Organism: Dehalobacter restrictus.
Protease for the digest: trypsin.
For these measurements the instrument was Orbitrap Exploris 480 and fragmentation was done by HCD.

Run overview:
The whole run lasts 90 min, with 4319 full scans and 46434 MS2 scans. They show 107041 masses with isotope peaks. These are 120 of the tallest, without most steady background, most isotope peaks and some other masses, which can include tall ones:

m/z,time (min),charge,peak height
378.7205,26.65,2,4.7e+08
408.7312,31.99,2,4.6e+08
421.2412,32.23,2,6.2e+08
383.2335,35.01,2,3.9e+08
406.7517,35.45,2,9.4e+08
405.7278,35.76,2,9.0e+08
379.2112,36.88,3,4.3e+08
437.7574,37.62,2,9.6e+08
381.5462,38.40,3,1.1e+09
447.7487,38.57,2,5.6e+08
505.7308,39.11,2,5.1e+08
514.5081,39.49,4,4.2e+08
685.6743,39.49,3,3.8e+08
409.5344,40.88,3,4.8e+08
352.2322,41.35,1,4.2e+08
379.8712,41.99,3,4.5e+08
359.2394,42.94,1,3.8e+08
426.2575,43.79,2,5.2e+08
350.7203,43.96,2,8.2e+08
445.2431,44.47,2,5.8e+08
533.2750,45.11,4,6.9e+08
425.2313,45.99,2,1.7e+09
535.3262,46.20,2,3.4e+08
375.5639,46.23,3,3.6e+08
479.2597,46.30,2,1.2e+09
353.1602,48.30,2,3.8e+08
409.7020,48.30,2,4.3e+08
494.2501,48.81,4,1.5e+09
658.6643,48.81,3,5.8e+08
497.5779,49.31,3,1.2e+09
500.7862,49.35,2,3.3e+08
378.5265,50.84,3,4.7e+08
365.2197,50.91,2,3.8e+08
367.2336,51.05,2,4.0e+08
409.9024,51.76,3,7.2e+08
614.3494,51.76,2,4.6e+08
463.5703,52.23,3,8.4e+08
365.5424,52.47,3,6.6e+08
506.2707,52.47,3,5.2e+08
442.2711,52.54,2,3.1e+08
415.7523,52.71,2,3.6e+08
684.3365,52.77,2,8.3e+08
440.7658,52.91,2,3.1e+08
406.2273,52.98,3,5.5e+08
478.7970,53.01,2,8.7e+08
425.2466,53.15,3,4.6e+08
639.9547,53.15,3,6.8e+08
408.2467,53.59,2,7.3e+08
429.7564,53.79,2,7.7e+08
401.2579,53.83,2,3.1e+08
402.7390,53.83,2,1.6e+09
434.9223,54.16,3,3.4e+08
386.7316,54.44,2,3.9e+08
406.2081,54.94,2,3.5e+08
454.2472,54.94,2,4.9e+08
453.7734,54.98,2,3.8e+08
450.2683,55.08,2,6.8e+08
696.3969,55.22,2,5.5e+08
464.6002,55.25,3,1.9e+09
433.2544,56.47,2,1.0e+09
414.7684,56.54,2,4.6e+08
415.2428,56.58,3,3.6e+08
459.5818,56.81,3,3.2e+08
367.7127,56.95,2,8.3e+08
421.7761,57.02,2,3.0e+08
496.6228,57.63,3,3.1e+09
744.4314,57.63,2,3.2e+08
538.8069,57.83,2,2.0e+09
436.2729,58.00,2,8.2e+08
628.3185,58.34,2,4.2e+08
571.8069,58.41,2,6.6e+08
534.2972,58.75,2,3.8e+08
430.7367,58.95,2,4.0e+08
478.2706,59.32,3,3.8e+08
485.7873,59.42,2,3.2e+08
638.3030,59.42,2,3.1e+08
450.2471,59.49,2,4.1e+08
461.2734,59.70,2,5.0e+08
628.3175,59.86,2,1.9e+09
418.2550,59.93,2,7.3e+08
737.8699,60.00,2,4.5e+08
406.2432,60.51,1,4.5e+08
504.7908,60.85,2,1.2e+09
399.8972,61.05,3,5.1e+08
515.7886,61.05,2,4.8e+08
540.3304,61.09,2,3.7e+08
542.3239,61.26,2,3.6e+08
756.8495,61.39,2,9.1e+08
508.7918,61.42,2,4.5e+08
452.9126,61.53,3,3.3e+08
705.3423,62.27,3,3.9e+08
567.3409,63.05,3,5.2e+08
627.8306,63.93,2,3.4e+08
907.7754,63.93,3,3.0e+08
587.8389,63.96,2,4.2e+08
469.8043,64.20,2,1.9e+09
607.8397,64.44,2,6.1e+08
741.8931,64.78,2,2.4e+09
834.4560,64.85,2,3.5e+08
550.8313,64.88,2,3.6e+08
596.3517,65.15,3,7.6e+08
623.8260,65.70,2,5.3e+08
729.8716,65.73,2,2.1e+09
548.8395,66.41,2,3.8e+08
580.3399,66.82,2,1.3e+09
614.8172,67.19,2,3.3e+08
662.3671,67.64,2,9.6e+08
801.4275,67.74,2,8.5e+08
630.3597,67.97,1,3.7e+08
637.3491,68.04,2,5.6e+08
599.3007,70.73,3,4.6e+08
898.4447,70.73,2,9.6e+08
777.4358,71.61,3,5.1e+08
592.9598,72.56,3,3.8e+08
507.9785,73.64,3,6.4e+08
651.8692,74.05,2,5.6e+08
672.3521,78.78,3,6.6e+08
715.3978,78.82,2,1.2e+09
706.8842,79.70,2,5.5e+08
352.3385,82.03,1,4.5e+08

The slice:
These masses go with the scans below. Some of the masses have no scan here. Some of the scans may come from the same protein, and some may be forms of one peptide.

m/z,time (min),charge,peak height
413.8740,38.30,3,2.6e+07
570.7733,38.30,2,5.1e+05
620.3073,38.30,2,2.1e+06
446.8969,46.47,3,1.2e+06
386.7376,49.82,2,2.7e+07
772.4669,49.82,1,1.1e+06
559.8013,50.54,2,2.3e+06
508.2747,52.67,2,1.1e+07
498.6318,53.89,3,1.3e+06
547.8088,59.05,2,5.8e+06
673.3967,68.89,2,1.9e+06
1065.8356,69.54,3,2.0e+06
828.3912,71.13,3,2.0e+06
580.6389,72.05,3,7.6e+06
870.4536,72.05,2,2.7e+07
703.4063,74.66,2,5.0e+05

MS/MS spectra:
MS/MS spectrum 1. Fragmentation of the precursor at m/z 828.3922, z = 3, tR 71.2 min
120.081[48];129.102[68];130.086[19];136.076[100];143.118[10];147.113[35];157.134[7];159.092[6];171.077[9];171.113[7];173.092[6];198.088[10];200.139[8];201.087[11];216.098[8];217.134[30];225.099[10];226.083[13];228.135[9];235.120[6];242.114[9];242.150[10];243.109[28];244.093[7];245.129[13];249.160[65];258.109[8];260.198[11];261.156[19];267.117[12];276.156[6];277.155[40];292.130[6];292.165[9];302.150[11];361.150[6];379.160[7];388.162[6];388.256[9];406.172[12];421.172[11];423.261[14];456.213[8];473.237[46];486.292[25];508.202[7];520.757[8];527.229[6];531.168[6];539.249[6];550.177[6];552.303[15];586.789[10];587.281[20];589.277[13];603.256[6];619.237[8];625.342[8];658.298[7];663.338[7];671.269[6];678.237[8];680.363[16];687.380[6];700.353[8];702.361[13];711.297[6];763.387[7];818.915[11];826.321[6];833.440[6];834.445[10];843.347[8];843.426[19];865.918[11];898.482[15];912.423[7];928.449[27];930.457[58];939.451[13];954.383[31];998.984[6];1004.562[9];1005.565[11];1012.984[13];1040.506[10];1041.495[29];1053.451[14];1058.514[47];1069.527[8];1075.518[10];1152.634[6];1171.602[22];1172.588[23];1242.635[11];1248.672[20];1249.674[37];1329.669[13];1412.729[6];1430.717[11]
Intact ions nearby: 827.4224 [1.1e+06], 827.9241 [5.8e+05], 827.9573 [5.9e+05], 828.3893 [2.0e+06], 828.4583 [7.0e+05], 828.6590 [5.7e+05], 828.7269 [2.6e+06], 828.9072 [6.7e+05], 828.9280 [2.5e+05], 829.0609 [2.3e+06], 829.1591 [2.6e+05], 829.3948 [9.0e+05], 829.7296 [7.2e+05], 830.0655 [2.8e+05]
First choice: IYFDGDDQVTSAIQSYQEYIK
P(correct): 99%
Peak labels: imm. F = 120.081, y1-H2O = 129.102, y1-NH3 = 130.086, imm. Y = 136.076, y1 = 147.113, int QS-H2O = 198.088, int QV-CO = 200.139, int QS = 216.098, int QV = 228.135, int IQ = 242.150, int DQ = 244.093, a2 = 249.160, int QE = 258.109, y2 = 260.198, b2 = 277.155, int YQ = 292.130, int QSY-H2O = 361.150, int QSY = 379.160, int YQE = 421.172, y3 = 423.261, int SYQE = 508.202, y8-H2O²⁺ = 520.757, b4 = 539.249, y4 = 552.303, y5-NH3 = 663.338, y5 = 680.363, b6 = 711.297, b7 = 826.321, y6 = 843.426, y7 = 930.457, b8 = 954.383, y8-H2O = 1040.506, y8-NH3 = 1041.495, b9 = 1053.451, y8 = 1058.514, y9 = 1171.602, y10 = 1242.635, y11 = 1329.669, y12 = 1430.717

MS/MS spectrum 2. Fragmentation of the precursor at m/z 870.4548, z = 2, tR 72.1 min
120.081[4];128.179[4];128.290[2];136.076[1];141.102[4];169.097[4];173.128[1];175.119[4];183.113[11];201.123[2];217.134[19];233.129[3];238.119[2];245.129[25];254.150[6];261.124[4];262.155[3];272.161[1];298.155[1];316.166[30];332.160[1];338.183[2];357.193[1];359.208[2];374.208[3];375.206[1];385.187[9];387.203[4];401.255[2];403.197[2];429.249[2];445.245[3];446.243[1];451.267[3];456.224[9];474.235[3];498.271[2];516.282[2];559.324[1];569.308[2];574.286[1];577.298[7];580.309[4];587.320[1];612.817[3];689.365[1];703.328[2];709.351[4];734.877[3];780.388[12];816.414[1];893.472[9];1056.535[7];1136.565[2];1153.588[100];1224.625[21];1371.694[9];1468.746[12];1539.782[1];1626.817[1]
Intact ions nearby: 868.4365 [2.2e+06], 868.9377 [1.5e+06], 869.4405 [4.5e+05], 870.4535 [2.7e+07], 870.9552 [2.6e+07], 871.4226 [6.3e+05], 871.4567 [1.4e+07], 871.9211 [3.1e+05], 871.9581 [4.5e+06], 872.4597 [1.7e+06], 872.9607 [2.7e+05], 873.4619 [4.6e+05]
First choice: ISAPFAPYLAEEIYR
P(correct): 99%
Peak labels: imm. F = 120.081, imm. Y = 136.076, int AP-CO = 141.102, int AP = 169.097, a2 = 173.128, y1 = 175.119, b2-H2O = 183.113, b2 = 201.123, int PF-CO = 217.134, int PY-CO = 233.129, int PF = 245.129, b3-H2O = 254.150, int PY = 261.124, b3 = 272.161, int APF = 316.166, int APY = 332.160, y2 = 338.183, int PYL = 374.208, int APFA = 387.203, int SAPF = 403.197, int APYL = 445.245, y3 = 451.267, b5-H2O = 498.271, b5 = 516.282, a6 = 559.324, b6-H2O = 569.308, int PYLAE = 574.286, y9²⁺ = 577.298, y4 = 580.309, b6 = 587.320, y10²⁺ = 612.817, int PFAPYL = 689.365, int PYLAEE = 703.328, y5 = 709.351, y12²⁺ = 734.877, y6 = 780.388, y7 = 893.472, y8 = 1056.535, y9-NH3 = 1136.565, y9 = 1153.588, y10 = 1224.625, y11 = 1371.694, y12 = 1468.746, y13 = 1539.782, y14 = 1626.817

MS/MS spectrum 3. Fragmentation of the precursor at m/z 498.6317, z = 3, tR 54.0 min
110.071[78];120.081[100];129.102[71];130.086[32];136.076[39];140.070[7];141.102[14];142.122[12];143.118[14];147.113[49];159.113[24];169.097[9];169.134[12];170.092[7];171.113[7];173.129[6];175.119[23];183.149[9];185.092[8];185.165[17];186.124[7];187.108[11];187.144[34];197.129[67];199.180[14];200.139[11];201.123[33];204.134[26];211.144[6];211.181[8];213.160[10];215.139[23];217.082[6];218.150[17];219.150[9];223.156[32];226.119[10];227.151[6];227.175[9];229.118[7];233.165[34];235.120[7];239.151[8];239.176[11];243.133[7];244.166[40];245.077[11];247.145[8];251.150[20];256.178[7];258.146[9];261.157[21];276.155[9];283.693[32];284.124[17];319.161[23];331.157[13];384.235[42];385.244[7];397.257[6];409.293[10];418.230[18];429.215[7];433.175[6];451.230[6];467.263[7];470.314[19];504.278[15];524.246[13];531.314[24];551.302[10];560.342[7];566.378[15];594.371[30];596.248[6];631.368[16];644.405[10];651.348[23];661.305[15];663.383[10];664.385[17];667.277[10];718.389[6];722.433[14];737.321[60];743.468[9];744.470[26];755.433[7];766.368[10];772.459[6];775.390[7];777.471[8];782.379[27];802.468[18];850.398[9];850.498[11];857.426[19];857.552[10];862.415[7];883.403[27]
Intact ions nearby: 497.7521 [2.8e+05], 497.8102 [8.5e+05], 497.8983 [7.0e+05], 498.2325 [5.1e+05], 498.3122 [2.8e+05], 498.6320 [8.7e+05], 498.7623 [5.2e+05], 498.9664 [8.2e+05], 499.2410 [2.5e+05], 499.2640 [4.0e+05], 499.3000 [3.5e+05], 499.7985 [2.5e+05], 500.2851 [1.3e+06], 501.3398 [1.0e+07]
First choice: VRQPIQQILVDGK
P(correct): 99%
Peak labels: b2-NH3²⁺ = 120.081, y1-H2O = 129.102, y1-NH3 = 130.086, y1 = 147.113, y2-H2O = 186.124, y2-NH3 = 187.108, y2 = 204.134, b2-NH3 = 239.151, b2 = 256.178, y3 = 319.161, b3 = 384.235, y4 = 418.230, int QPIQ = 467.263, y5 = 531.314, a5 = 566.378, b5 = 594.371, y6 = 644.405, b6 = 722.433, y7-NH3 = 755.433, y7 = 772.459, b7 = 850.498

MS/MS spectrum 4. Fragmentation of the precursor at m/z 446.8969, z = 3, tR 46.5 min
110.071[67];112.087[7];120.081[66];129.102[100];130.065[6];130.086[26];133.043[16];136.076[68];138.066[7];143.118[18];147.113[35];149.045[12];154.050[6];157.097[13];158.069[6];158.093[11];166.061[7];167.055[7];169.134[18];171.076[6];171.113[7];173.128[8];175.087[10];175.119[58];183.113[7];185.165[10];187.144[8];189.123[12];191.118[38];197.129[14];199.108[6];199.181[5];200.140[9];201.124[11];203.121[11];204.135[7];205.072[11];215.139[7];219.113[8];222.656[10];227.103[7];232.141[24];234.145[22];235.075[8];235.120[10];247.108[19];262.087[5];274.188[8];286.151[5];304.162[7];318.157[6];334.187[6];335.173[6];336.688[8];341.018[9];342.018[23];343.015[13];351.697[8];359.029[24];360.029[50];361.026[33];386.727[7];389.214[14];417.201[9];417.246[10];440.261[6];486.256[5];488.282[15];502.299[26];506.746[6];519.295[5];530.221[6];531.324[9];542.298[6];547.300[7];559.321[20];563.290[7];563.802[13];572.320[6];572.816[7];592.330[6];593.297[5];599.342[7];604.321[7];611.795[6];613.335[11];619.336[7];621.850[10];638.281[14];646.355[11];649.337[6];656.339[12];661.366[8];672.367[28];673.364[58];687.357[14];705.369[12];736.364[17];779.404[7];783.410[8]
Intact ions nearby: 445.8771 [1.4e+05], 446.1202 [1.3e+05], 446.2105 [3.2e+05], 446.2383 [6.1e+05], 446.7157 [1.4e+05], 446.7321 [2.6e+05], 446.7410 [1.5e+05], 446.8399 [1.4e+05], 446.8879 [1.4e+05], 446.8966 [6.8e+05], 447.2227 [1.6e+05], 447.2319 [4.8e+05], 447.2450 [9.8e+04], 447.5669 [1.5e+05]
First choice: VNLNDHDTGVRV
P(correct): 65%
Close rivals: anything else, 35%
Peak labels: imm. H = 110.071, imm. R-NH3 = 112.087, y2 = 274.188, y9²⁺ = 506.746, y5 = 531.324, y10²⁺ = 563.290, y11-NH3²⁺ = 611.795, y6 = 646.355, y7 = 783.410

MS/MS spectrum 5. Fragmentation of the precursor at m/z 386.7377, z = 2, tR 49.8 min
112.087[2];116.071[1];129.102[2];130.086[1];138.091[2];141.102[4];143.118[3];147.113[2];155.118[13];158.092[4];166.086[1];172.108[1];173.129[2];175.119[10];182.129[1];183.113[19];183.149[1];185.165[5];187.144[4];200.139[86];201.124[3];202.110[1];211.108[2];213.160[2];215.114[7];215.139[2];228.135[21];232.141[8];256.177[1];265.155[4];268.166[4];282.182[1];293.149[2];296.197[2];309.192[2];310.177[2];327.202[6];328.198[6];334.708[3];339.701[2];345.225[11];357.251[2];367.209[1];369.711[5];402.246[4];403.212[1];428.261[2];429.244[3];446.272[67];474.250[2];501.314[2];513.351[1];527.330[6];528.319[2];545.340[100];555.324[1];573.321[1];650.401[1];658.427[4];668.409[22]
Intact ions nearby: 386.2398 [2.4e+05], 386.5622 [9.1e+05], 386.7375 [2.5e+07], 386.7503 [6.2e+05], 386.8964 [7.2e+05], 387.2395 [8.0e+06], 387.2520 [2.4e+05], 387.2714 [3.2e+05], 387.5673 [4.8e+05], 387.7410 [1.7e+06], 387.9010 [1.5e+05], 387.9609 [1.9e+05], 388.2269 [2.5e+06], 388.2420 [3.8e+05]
First choice: NLVTLGR
P(correct): 99%
Peak labels: imm. R-NH3 = 112.087, y1-NH3 = 158.092, int VT-CO = 173.129, y1 = 175.119, int VT-H2O = 183.113, int LV-CO = 185.165, int TL-CO = 187.144, a2 = 200.139, int VT = 201.124, b2-NH3 = 211.108, int LV = 213.160, y2-NH3 = 215.114, int TL = 215.139, b2 = 228.135, y2 = 232.141, b3-H2O = 309.192, b3-NH3 = 310.177, b3 = 327.202, y3-NH3 = 328.198, y3 = 345.225, y4-H2O = 428.261, y4-NH3 = 429.244, y4 = 446.272, y5-H2O = 527.330, y5-NH3 = 528.319, y5 = 545.340, y6 = 658.427

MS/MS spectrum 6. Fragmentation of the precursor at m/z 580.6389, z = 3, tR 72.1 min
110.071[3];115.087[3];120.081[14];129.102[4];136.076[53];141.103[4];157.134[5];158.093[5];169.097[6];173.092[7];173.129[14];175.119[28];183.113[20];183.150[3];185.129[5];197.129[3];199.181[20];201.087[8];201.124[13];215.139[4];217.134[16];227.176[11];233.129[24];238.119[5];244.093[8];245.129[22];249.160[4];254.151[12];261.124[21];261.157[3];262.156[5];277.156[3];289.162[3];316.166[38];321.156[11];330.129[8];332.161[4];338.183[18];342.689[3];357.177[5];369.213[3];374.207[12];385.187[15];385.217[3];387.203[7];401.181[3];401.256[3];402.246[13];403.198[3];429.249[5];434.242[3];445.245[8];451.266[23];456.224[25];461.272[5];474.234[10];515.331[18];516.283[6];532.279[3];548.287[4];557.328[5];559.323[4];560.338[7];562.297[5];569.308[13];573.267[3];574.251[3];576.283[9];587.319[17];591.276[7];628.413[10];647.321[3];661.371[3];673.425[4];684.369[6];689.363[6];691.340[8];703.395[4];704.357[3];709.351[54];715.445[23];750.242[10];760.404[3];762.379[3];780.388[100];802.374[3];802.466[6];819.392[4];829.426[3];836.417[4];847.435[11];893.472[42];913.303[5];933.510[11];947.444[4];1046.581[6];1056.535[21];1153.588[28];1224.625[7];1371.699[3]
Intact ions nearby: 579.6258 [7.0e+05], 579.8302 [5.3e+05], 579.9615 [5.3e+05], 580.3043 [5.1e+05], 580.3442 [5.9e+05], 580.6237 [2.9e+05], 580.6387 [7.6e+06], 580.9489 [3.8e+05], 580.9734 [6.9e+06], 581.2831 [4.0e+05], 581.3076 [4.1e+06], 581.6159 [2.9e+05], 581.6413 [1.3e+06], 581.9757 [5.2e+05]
Same neutral mass as scan 2, in a different charge state and at about the same time. The peaks in common include that scan's y3, y5, y6, y7, y8, y9, y10 and y11.
First choice: ISAPFAPYLAEEIYR
P(correct): 99%
Peak labels: imm. F = 120.081, imm. Y = 136.076, int AP-CO = 141.103, int LA-CO = 157.134, y1-NH3 = 158.093, int AP = 169.097, int AE-CO = 173.092, a2 = 173.129, y1 = 175.119, b2-H2O = 183.113, int LA = 185.129, int AE = 201.087, b2 = 201.124, int PF-CO = 217.134, int PY-CO = 233.129, int PF = 245.129, int YL-CO = 249.160, b3-H2O = 254.151, int PY = 261.124, int YL = 277.156, int APF = 316.166, y2-NH3 = 321.156, int AEE = 330.129, int APY = 332.161, y2 = 338.183, b4 = 369.213, int PYL = 374.207, int APFA = 387.203, int SAPF = 403.198, y3-NH3 = 434.242, int APYL = 445.245, y3 = 451.266, b5 = 516.283, a6 = 559.323, y4-H2O = 562.297, b6-H2O = 569.308, int PFAPY = 576.283, b6 = 587.319, b7 = 684.369, int PFAPYL = 689.363, y5-H2O = 691.340, y5 = 709.351, y6-H2O = 762.379, y6 = 780.388, b8-H2O = 829.426, b8 = 847.435, y7 = 893.472, y8 = 1056.535, y9 = 1153.588, y10 = 1224.625, y11 = 1371.699
Another precursor seems to contribute: LLMELVSLNK, charge 2, m/z 580.34; its peaks: b2 = 227.176, y2 = 261.157, y4 = 461.272, y5 = 560.338, y6 = 673.425, y7 = 802.466, y8 = 933.510

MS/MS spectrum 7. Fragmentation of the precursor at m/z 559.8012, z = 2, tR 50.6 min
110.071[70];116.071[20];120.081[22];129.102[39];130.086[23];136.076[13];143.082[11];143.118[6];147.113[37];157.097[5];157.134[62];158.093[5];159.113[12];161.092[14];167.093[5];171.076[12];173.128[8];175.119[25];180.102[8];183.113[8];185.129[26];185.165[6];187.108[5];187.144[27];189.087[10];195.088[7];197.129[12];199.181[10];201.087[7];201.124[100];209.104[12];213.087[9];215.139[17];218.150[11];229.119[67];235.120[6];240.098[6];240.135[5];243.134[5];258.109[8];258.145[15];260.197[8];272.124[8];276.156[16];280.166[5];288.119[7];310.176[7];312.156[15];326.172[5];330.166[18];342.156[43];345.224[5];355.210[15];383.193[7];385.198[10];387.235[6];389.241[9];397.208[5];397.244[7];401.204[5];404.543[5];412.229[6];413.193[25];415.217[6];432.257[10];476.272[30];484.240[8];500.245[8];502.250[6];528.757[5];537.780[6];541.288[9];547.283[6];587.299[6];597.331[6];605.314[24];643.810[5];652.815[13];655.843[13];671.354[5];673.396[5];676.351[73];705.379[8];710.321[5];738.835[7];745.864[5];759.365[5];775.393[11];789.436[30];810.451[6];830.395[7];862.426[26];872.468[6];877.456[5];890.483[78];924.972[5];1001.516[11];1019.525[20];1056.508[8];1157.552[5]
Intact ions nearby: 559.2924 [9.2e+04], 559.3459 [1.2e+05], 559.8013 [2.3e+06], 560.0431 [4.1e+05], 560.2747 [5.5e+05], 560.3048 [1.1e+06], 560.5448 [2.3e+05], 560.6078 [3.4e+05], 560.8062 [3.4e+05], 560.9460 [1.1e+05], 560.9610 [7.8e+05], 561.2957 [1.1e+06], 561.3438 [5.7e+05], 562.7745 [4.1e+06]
First choice: VETLAESIEK
P(correct): 99%
Peak labels: y1-H2O = 129.102, y1-NH3 = 130.086, y1 = 147.113, a2 = 201.124, b2 = 229.119, y2-H2O = 258.145, y2 = 276.156, int AES = 288.119, b3-H2O = 312.156, b3 = 330.166, y3 = 389.241, int LAES = 401.204, int ETLA = 415.217, y4 = 476.272, y5-H2O = 587.299, y5 = 605.314, y6 = 676.351, y7 = 789.436, y8-H2O = 872.468, y8 = 890.483, y9-H2O = 1001.516, y9 = 1019.525

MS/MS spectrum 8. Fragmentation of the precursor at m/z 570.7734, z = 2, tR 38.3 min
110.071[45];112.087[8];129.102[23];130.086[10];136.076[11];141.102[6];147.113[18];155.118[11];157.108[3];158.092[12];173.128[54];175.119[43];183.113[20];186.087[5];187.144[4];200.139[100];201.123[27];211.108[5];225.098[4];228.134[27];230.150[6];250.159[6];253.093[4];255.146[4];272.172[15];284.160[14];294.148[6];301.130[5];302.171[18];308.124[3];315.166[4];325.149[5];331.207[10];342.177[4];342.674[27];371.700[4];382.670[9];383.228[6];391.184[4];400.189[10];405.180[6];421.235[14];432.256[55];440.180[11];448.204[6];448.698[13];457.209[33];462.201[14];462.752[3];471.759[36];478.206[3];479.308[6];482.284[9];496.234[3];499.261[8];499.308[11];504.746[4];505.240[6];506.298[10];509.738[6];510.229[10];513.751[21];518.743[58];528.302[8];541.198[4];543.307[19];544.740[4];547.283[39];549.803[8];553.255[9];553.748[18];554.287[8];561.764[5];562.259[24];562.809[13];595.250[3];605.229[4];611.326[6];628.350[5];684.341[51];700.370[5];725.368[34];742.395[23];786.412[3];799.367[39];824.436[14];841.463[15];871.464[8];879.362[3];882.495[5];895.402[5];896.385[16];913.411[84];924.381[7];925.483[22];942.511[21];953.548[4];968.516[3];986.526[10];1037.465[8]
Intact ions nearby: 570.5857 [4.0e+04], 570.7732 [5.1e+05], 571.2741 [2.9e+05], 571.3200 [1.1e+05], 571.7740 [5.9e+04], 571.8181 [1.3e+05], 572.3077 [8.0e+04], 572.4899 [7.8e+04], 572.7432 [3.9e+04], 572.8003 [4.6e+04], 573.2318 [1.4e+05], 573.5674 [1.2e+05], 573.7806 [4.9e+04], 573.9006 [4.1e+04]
First choice: NLNDHDTGVR
P(correct): 99%
Peak labels: imm. H = 110.071, imm. R-NH3 = 112.087, y1-H2O = 157.108, y1-NH3 = 158.092, y1 = 175.119, a2 = 200.139, b2-NH3 = 211.108, int DH-CO = 225.098, b2 = 228.134, int DH = 253.093, b3-NH3 = 325.149, y3 = 331.207, b3 = 342.177, y6²⁺ = 342.674, y7-H2O²⁺ = 391.184, y7²⁺ = 400.189, y4 = 432.256, b4-NH3 = 440.180, y8-H2O²⁺ = 448.204, y8-NH3²⁺ = 448.698, b4 = 457.209, y9-H2O²⁺ = 504.746, y9-NH3²⁺ = 505.240, y9²⁺ = 513.751, y5 = 547.283, p-H2O²⁺ = 561.764, p-NH3²⁺ = 562.259, y6 = 684.341, y7 = 799.367, y8-H2O = 895.402, y8-NH3 = 896.385, y8 = 913.411

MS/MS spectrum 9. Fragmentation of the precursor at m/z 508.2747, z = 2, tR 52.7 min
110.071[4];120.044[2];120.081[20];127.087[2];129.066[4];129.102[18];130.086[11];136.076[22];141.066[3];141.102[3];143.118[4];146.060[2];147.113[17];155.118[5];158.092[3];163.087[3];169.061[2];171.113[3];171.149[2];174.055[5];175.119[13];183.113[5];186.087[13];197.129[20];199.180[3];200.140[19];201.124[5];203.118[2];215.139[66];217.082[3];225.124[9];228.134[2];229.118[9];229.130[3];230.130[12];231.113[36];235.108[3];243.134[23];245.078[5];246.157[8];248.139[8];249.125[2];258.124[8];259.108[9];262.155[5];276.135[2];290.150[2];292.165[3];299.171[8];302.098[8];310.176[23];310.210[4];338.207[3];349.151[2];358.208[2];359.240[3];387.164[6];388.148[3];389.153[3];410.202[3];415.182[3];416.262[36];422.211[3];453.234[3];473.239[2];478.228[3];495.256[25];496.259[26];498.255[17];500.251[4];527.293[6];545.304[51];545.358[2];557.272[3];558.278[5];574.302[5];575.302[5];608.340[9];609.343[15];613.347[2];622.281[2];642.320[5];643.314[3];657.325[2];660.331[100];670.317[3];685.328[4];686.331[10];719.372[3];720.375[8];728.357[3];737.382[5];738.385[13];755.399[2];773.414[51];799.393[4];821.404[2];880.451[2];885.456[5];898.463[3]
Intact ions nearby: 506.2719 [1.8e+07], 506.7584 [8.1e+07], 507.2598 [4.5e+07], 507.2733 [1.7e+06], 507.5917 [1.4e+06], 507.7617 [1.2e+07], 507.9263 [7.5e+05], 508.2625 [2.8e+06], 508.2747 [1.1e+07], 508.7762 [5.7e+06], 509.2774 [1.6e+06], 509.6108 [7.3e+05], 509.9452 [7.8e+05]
First choice: ELIDEGLAR
P(correct): 99%
Peak labels: int GL-CO = 143.118, y1-NH3 = 158.092, int GL = 171.113, y1 = 175.119, int ID-CO = 201.124, a2 = 215.139, int DE-CO = 217.082, b2-H2O = 225.124, int ID = 229.118, y2-NH3 = 229.130, b2 = 243.134, int DE = 245.078, y2 = 246.157, int DEG = 302.098, b3-H2O = 338.207, y3 = 359.240, int IDEG = 415.182, y4 = 416.262, b4-H2O = 453.234, y5-H2O = 527.293, y5 = 545.304, y6-H2O = 642.320, y6 = 660.331, y7-H2O = 755.399, y7 = 773.414

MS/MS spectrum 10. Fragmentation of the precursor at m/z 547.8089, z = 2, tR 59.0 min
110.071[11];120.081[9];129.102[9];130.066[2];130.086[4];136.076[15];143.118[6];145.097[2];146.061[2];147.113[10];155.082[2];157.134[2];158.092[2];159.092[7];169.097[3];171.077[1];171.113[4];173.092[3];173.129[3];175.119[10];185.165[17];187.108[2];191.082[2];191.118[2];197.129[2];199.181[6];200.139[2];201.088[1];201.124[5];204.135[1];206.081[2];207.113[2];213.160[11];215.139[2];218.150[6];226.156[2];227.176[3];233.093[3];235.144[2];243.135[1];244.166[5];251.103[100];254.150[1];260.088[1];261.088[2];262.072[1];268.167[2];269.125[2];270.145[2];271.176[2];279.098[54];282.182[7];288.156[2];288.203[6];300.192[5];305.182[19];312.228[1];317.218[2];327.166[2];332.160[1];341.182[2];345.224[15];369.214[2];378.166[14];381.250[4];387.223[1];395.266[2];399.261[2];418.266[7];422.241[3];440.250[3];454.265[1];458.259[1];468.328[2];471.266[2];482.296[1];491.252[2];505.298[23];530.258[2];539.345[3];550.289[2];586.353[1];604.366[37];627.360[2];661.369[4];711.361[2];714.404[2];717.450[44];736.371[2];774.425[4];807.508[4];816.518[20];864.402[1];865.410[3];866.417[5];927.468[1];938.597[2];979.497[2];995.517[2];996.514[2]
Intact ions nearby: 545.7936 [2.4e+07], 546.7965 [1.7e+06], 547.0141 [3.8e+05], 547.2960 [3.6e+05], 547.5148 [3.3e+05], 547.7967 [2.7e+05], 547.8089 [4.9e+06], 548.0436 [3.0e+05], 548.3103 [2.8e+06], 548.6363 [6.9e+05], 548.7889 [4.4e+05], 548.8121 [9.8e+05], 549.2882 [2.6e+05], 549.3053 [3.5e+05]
First choice: DYVIVSISAK
P(correct): 99%
Peak labels: y1-H2O = 129.102, y1-NH3 = 130.086, imm. Y = 136.076, y1 = 147.113, int VS-H2O = 169.097, int VI-CO = 185.165, int VS = 187.108, y2-H2O = 200.139, y2-NH3 = 201.124, int VI = 213.160, y2 = 218.150, a2 = 251.103, b2-H2O = 261.088, b2 = 279.098, int IVS-H2O = 282.182, y3-NH3 = 288.156, int IVS = 300.192, y3 = 305.182, int VIV = 312.228, b3 = 378.166, int VSIS = 387.223, int VIVS = 399.261, y4 = 418.266, b4 = 491.252, y5 = 505.298, y6-H2O = 586.353, y6 = 604.366, y7 = 717.450, y8 = 816.518

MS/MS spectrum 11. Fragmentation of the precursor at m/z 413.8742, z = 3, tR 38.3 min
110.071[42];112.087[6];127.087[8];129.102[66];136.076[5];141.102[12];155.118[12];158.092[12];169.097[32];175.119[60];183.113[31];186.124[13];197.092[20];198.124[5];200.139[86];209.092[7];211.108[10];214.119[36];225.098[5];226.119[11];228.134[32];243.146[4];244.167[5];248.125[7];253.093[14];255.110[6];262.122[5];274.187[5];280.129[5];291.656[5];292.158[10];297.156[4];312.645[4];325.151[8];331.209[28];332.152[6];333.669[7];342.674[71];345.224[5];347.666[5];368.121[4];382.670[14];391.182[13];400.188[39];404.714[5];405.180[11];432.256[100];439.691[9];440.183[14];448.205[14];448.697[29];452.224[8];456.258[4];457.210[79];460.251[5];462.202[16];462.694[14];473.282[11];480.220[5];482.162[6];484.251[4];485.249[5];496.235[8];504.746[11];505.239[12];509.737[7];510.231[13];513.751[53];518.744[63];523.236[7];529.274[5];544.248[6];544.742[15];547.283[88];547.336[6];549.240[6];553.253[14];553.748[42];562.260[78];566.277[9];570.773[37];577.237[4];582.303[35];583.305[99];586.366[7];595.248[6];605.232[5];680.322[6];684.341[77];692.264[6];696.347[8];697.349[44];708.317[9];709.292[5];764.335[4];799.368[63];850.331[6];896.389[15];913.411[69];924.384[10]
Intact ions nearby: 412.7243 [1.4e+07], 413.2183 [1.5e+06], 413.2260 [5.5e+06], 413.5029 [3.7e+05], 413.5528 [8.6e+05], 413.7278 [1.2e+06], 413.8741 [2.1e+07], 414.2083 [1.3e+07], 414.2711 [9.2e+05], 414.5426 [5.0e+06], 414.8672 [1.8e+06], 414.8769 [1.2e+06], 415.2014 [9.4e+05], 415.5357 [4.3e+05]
Relative to scan 8, this peptide measures about 99.07 Da heavier. The two peak together, so the shorter may have broken off the longer in the ion source. Shared peaks include scan 8's y4, y5, y6, y6²⁺, y7, y7²⁺, y8 and y9²⁺.
First choice: VNLNDHDTGVR
P(correct): 99%
Peak labels: imm. H = 110.071, imm. R-NH3 = 112.087, y1-NH3 = 158.092, y1 = 175.119, a2 = 186.124, b2-NH3 = 197.092, int NL-CO = 200.139, b2 = 214.119, int DH-CO = 225.098, int NL = 228.134, int DH = 253.093, y2 = 274.187, y3 = 331.209, y6-H2O²⁺ = 333.669, y6²⁺ = 342.674, int DHD = 368.121, y7-H2O²⁺ = 391.182, y7²⁺ = 400.188, y4 = 432.256, y8-H2O²⁺ = 448.205, y8-NH3²⁺ = 448.697, y8²⁺ = 457.210, int LNDH = 480.220, int NDHD = 482.162, y9-H2O²⁺ = 504.746, y9-NH3²⁺ = 505.239, y9²⁺ = 513.751, y5-H2O = 529.274, y5 = 547.283, y10-NH3²⁺ = 562.260, y10²⁺ = 570.773, y6 = 684.341, y7 = 799.368, y8-NH3 = 896.389, y8 = 913.411

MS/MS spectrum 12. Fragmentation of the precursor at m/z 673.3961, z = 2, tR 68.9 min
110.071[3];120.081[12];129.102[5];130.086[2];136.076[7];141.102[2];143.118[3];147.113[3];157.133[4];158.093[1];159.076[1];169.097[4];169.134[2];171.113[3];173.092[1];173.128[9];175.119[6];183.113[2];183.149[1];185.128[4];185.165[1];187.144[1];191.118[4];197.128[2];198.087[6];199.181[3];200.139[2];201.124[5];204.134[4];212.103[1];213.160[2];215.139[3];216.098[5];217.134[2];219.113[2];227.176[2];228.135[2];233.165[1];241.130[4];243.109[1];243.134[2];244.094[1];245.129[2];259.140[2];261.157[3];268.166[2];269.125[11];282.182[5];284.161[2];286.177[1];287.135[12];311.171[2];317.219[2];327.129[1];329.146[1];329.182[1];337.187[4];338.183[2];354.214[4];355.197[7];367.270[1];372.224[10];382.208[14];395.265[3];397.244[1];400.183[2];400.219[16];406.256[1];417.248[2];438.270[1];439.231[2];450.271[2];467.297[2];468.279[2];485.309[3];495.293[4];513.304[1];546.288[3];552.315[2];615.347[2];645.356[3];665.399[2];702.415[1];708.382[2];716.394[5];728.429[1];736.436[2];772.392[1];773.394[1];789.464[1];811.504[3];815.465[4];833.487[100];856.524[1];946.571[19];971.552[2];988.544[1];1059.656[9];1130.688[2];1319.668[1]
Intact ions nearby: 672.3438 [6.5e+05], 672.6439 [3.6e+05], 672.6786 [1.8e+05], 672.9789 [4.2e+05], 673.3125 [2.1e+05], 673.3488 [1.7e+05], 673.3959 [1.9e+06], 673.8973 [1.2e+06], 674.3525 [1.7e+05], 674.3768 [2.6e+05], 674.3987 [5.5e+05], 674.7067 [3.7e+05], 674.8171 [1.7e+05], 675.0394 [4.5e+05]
First choice: GGTALIPAIITYR
P(correct): 99%
Peak labels: imm. Y = 136.076, int PA-CO = 141.102, int AL-CO = 157.133, y1-NH3 = 158.093, int GT = 159.076, int PA = 169.097, int TA = 173.092, y1 = 175.119, int AL = 185.128, int IT-CO = 187.144, int IT-H2O = 197.128, b3-H2O = 198.087, int LI-CO = 199.181, int IT = 215.139, b3 = 216.098, int LI = 227.176, a4 = 259.140, int TAL-H2O = 268.166, b4-H2O = 269.125, int IPA = 282.182, int TAL = 286.177, b4 = 287.135, y2 = 338.183, a5 = 372.224, b5-H2O = 382.208, int ALIP = 395.265, b5 = 400.219, y7²⁺ = 417.248, y3 = 439.231, a6 = 485.309, b6-H2O = 495.293, b6 = 513.304, y4 = 552.315, y5 = 665.399, y6 = 736.436, y7 = 833.487, y8 = 946.571, y9 = 1059.656, y10 = 1130.688

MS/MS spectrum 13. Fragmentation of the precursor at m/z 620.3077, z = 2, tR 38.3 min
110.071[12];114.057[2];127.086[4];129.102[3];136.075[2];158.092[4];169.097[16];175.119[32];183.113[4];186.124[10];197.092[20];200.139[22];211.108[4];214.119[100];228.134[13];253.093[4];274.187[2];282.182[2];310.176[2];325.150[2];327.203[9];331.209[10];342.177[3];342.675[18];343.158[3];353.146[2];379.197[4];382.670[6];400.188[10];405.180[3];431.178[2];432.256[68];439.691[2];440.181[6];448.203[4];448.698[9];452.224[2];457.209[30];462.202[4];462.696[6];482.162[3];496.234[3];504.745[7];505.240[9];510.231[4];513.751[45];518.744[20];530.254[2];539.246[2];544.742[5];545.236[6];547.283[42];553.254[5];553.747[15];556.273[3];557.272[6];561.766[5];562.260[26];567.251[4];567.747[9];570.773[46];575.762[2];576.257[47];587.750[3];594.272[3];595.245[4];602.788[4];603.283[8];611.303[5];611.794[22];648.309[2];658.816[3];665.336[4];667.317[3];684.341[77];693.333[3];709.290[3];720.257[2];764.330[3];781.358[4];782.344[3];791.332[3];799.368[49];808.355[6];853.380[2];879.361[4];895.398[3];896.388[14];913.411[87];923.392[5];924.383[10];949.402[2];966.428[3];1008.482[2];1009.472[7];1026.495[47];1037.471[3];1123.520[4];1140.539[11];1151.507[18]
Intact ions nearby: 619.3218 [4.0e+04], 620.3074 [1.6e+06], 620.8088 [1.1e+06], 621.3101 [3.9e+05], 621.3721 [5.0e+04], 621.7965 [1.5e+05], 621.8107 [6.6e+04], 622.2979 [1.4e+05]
The same neutral mass as scan 11, in a different charge state and at about the same time. Recurring here: scan 11's y6, y6²⁺, y7, y7²⁺, y8, y8²⁺, y9²⁺ and y10²⁺.
First choice: VNLNDHDTGVR
P(correct): 99%
Peak labels: imm. H = 110.071, y1-NH3 = 158.092, y1 = 175.119, a2 = 186.124, b2-NH3 = 197.092, int NL-CO = 200.139, b2 = 214.119, int NL = 228.134, int DH = 253.093, y2 = 274.187, b3-NH3 = 310.176, b3 = 327.203, y3 = 331.209, int NLN = 342.177, y6²⁺ = 342.675, y7²⁺ = 400.188, y4 = 432.256, y8-H2O²⁺ = 448.203, y8-NH3²⁺ = 448.698, y8²⁺ = 457.209, int NDHD = 482.162, y9-H2O²⁺ = 504.745, y9-NH3²⁺ = 505.240, y9²⁺ = 513.751, y5-NH3 = 530.254, b5-NH3 = 539.246, y5 = 547.283, b5 = 556.273, y10-H2O²⁺ = 561.766, y10-NH3²⁺ = 562.260, y10²⁺ = 570.773, p-H2O²⁺ = 611.303, p-NH3²⁺ = 611.794, a6 = 665.336, y6-NH3 = 667.317, y6 = 684.341, b6 = 693.333, y7-H2O = 781.358, y7-NH3 = 782.344, b7-NH3 = 791.332, y7 = 799.368, b7 = 808.355, y8-H2O = 895.398, y8-NH3 = 896.388, y8 = 913.411, b9-NH3 = 949.402, b9 = 966.428, y9-H2O = 1008.482, y9-NH3 = 1009.472, y9 = 1026.495, y10-NH3 = 1123.520, y10 = 1140.539

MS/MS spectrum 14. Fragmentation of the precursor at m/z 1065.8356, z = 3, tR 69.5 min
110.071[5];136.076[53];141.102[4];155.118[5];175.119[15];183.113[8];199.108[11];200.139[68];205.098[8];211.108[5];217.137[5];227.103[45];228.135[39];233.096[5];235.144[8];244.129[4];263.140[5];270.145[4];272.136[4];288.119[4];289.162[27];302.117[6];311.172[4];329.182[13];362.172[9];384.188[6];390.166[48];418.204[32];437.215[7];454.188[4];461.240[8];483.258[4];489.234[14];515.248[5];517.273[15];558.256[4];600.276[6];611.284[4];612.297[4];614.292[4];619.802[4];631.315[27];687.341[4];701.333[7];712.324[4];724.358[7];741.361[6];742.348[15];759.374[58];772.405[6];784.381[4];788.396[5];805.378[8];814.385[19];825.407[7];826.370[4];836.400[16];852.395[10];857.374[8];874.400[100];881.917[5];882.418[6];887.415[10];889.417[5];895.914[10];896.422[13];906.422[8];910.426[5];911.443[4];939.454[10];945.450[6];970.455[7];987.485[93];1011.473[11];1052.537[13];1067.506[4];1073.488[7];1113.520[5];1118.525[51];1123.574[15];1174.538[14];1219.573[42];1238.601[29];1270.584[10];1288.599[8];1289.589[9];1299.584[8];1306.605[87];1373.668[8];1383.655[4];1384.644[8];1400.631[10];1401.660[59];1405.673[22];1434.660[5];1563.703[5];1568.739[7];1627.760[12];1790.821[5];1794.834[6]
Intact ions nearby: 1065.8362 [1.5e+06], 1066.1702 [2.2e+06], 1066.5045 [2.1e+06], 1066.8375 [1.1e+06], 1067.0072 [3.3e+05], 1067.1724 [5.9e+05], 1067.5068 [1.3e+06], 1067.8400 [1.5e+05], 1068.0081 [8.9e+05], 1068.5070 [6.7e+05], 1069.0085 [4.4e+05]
First choice: NLTGETSVHLADYPEYVSTMIDQNVENR
P(correct): 99%
Peak labels: imm. H = 110.071, imm. Y = 136.076, y1 = 175.119, int PE-CO = 199.108, a2 = 200.139, b2-NH3 = 211.108, int PE = 227.103, b2 = 228.135, int TM = 233.096, int YV-CO = 235.144, int YV = 263.140, y2-NH3 = 272.136, int TGE = 288.119, y2 = 289.162, b3-H2O = 311.172, b3 = 329.182, int YPE = 390.166, y3 = 418.204, int HLAD = 437.215, int PEYV = 489.234, b5 = 515.248, y4 = 517.273, y5-NH3 = 614.292, b12²⁺ = 619.802, y5 = 631.315, b13²⁺ = 701.333, y6-H2O = 741.361, y6-NH3 = 742.348, y6 = 759.374, b8-H2O = 784.381, b15-H2O²⁺ = 805.378, b15²⁺ = 814.385, y7-NH3 = 857.374, y7 = 874.400, b16²⁺ = 895.914, b16²⁺ M+1 = 896.422, b9 = 939.454, b17²⁺ = 945.450, y8-NH3 = 970.455, y8 = 987.485, b10 = 1052.537, y9 = 1118.525, b11 = 1123.574, y10 = 1219.573, b12 = 1238.601, y11-H2O = 1288.599, y11-NH3 = 1289.589, y11 = 1306.605, a13 = 1373.668, b13-H2O = 1383.655, b13-NH3 = 1384.644, b13 = 1401.660, y12 = 1405.673, y13 = 1568.739, b15 = 1627.760, b16 = 1790.821, y15 = 1794.834

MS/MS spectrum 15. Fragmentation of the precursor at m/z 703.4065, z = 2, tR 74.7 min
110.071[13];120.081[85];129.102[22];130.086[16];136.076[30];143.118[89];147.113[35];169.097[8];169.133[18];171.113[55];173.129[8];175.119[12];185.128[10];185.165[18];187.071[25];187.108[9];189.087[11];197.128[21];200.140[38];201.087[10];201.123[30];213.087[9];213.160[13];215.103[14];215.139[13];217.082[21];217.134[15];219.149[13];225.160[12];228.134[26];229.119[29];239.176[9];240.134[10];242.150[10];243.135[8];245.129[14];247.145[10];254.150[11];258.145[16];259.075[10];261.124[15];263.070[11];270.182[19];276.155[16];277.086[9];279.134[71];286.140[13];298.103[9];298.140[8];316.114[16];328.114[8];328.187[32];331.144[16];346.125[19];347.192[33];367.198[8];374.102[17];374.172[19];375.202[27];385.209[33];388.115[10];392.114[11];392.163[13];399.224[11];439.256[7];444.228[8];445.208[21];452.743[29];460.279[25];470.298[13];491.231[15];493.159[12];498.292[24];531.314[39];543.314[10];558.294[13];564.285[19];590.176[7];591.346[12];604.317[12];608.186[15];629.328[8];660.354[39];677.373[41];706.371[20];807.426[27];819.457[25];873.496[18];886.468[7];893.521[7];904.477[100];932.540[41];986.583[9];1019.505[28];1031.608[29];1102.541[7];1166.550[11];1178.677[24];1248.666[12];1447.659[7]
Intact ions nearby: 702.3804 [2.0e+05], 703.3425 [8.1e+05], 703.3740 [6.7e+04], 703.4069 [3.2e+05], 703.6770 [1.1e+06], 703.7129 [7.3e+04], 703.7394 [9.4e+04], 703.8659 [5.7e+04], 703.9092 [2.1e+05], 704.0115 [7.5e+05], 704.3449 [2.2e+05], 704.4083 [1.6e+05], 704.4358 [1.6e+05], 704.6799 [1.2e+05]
First choice: NLFVILDTTLTR
P(correct): 95%
Peak labels: imm. F = 120.081, y1 = 175.119, a2 = 200.140, b2 = 228.134, b3 = 375.202, y5 = 591.346, y6 = 706.371, y7 = 819.457, y8 = 932.540, y9 = 1031.608, y10 = 1178.677

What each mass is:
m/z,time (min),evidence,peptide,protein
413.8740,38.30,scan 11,VNLNDHDTGVR,ileS
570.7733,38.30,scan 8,NLNDHDTGVR,ileS
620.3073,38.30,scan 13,VNLNDHDTGVR,ileS
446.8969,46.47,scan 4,VNLNDHDTGVRV (uncertain),"ileS, if the peptide is right"
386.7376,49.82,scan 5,NLVTLGR,ileS
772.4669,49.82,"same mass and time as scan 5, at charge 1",NLVTLGR,ileS
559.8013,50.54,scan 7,VETLAESIEK,ileS
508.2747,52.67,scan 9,ELIDEGLAR,ileS
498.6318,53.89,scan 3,VRQPIQQILVDGK,ileS
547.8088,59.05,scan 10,DYVIVSISAK,ileS
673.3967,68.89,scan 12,GGTALIPAIITYR,-
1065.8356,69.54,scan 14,NLTGETSVHLADYPEYVSTMIDQNVENR,ileS
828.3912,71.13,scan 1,IYFDGDDQVTSAIQSYQEYIK,ileS
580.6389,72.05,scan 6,ISAPFAPYLAEEIYR,ileS
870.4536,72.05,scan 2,ISAPFAPYLAEEIYR,ileS
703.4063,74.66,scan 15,NLFVILDTTLTR,ileS

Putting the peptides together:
- Scans 1, 2, 3, 5, 6, 7, 8, 9, 10, 11, 13, 14 and 15: 11 peptides of Isoleucine--tRNA ligase (ileS, A0A857DG91). These scans cover residues 752-794, 800-806, 816-828, 917-926, 936-956, 979-1009 and 1019-1029 of its 1033 residues. Scan 4 may belong here too.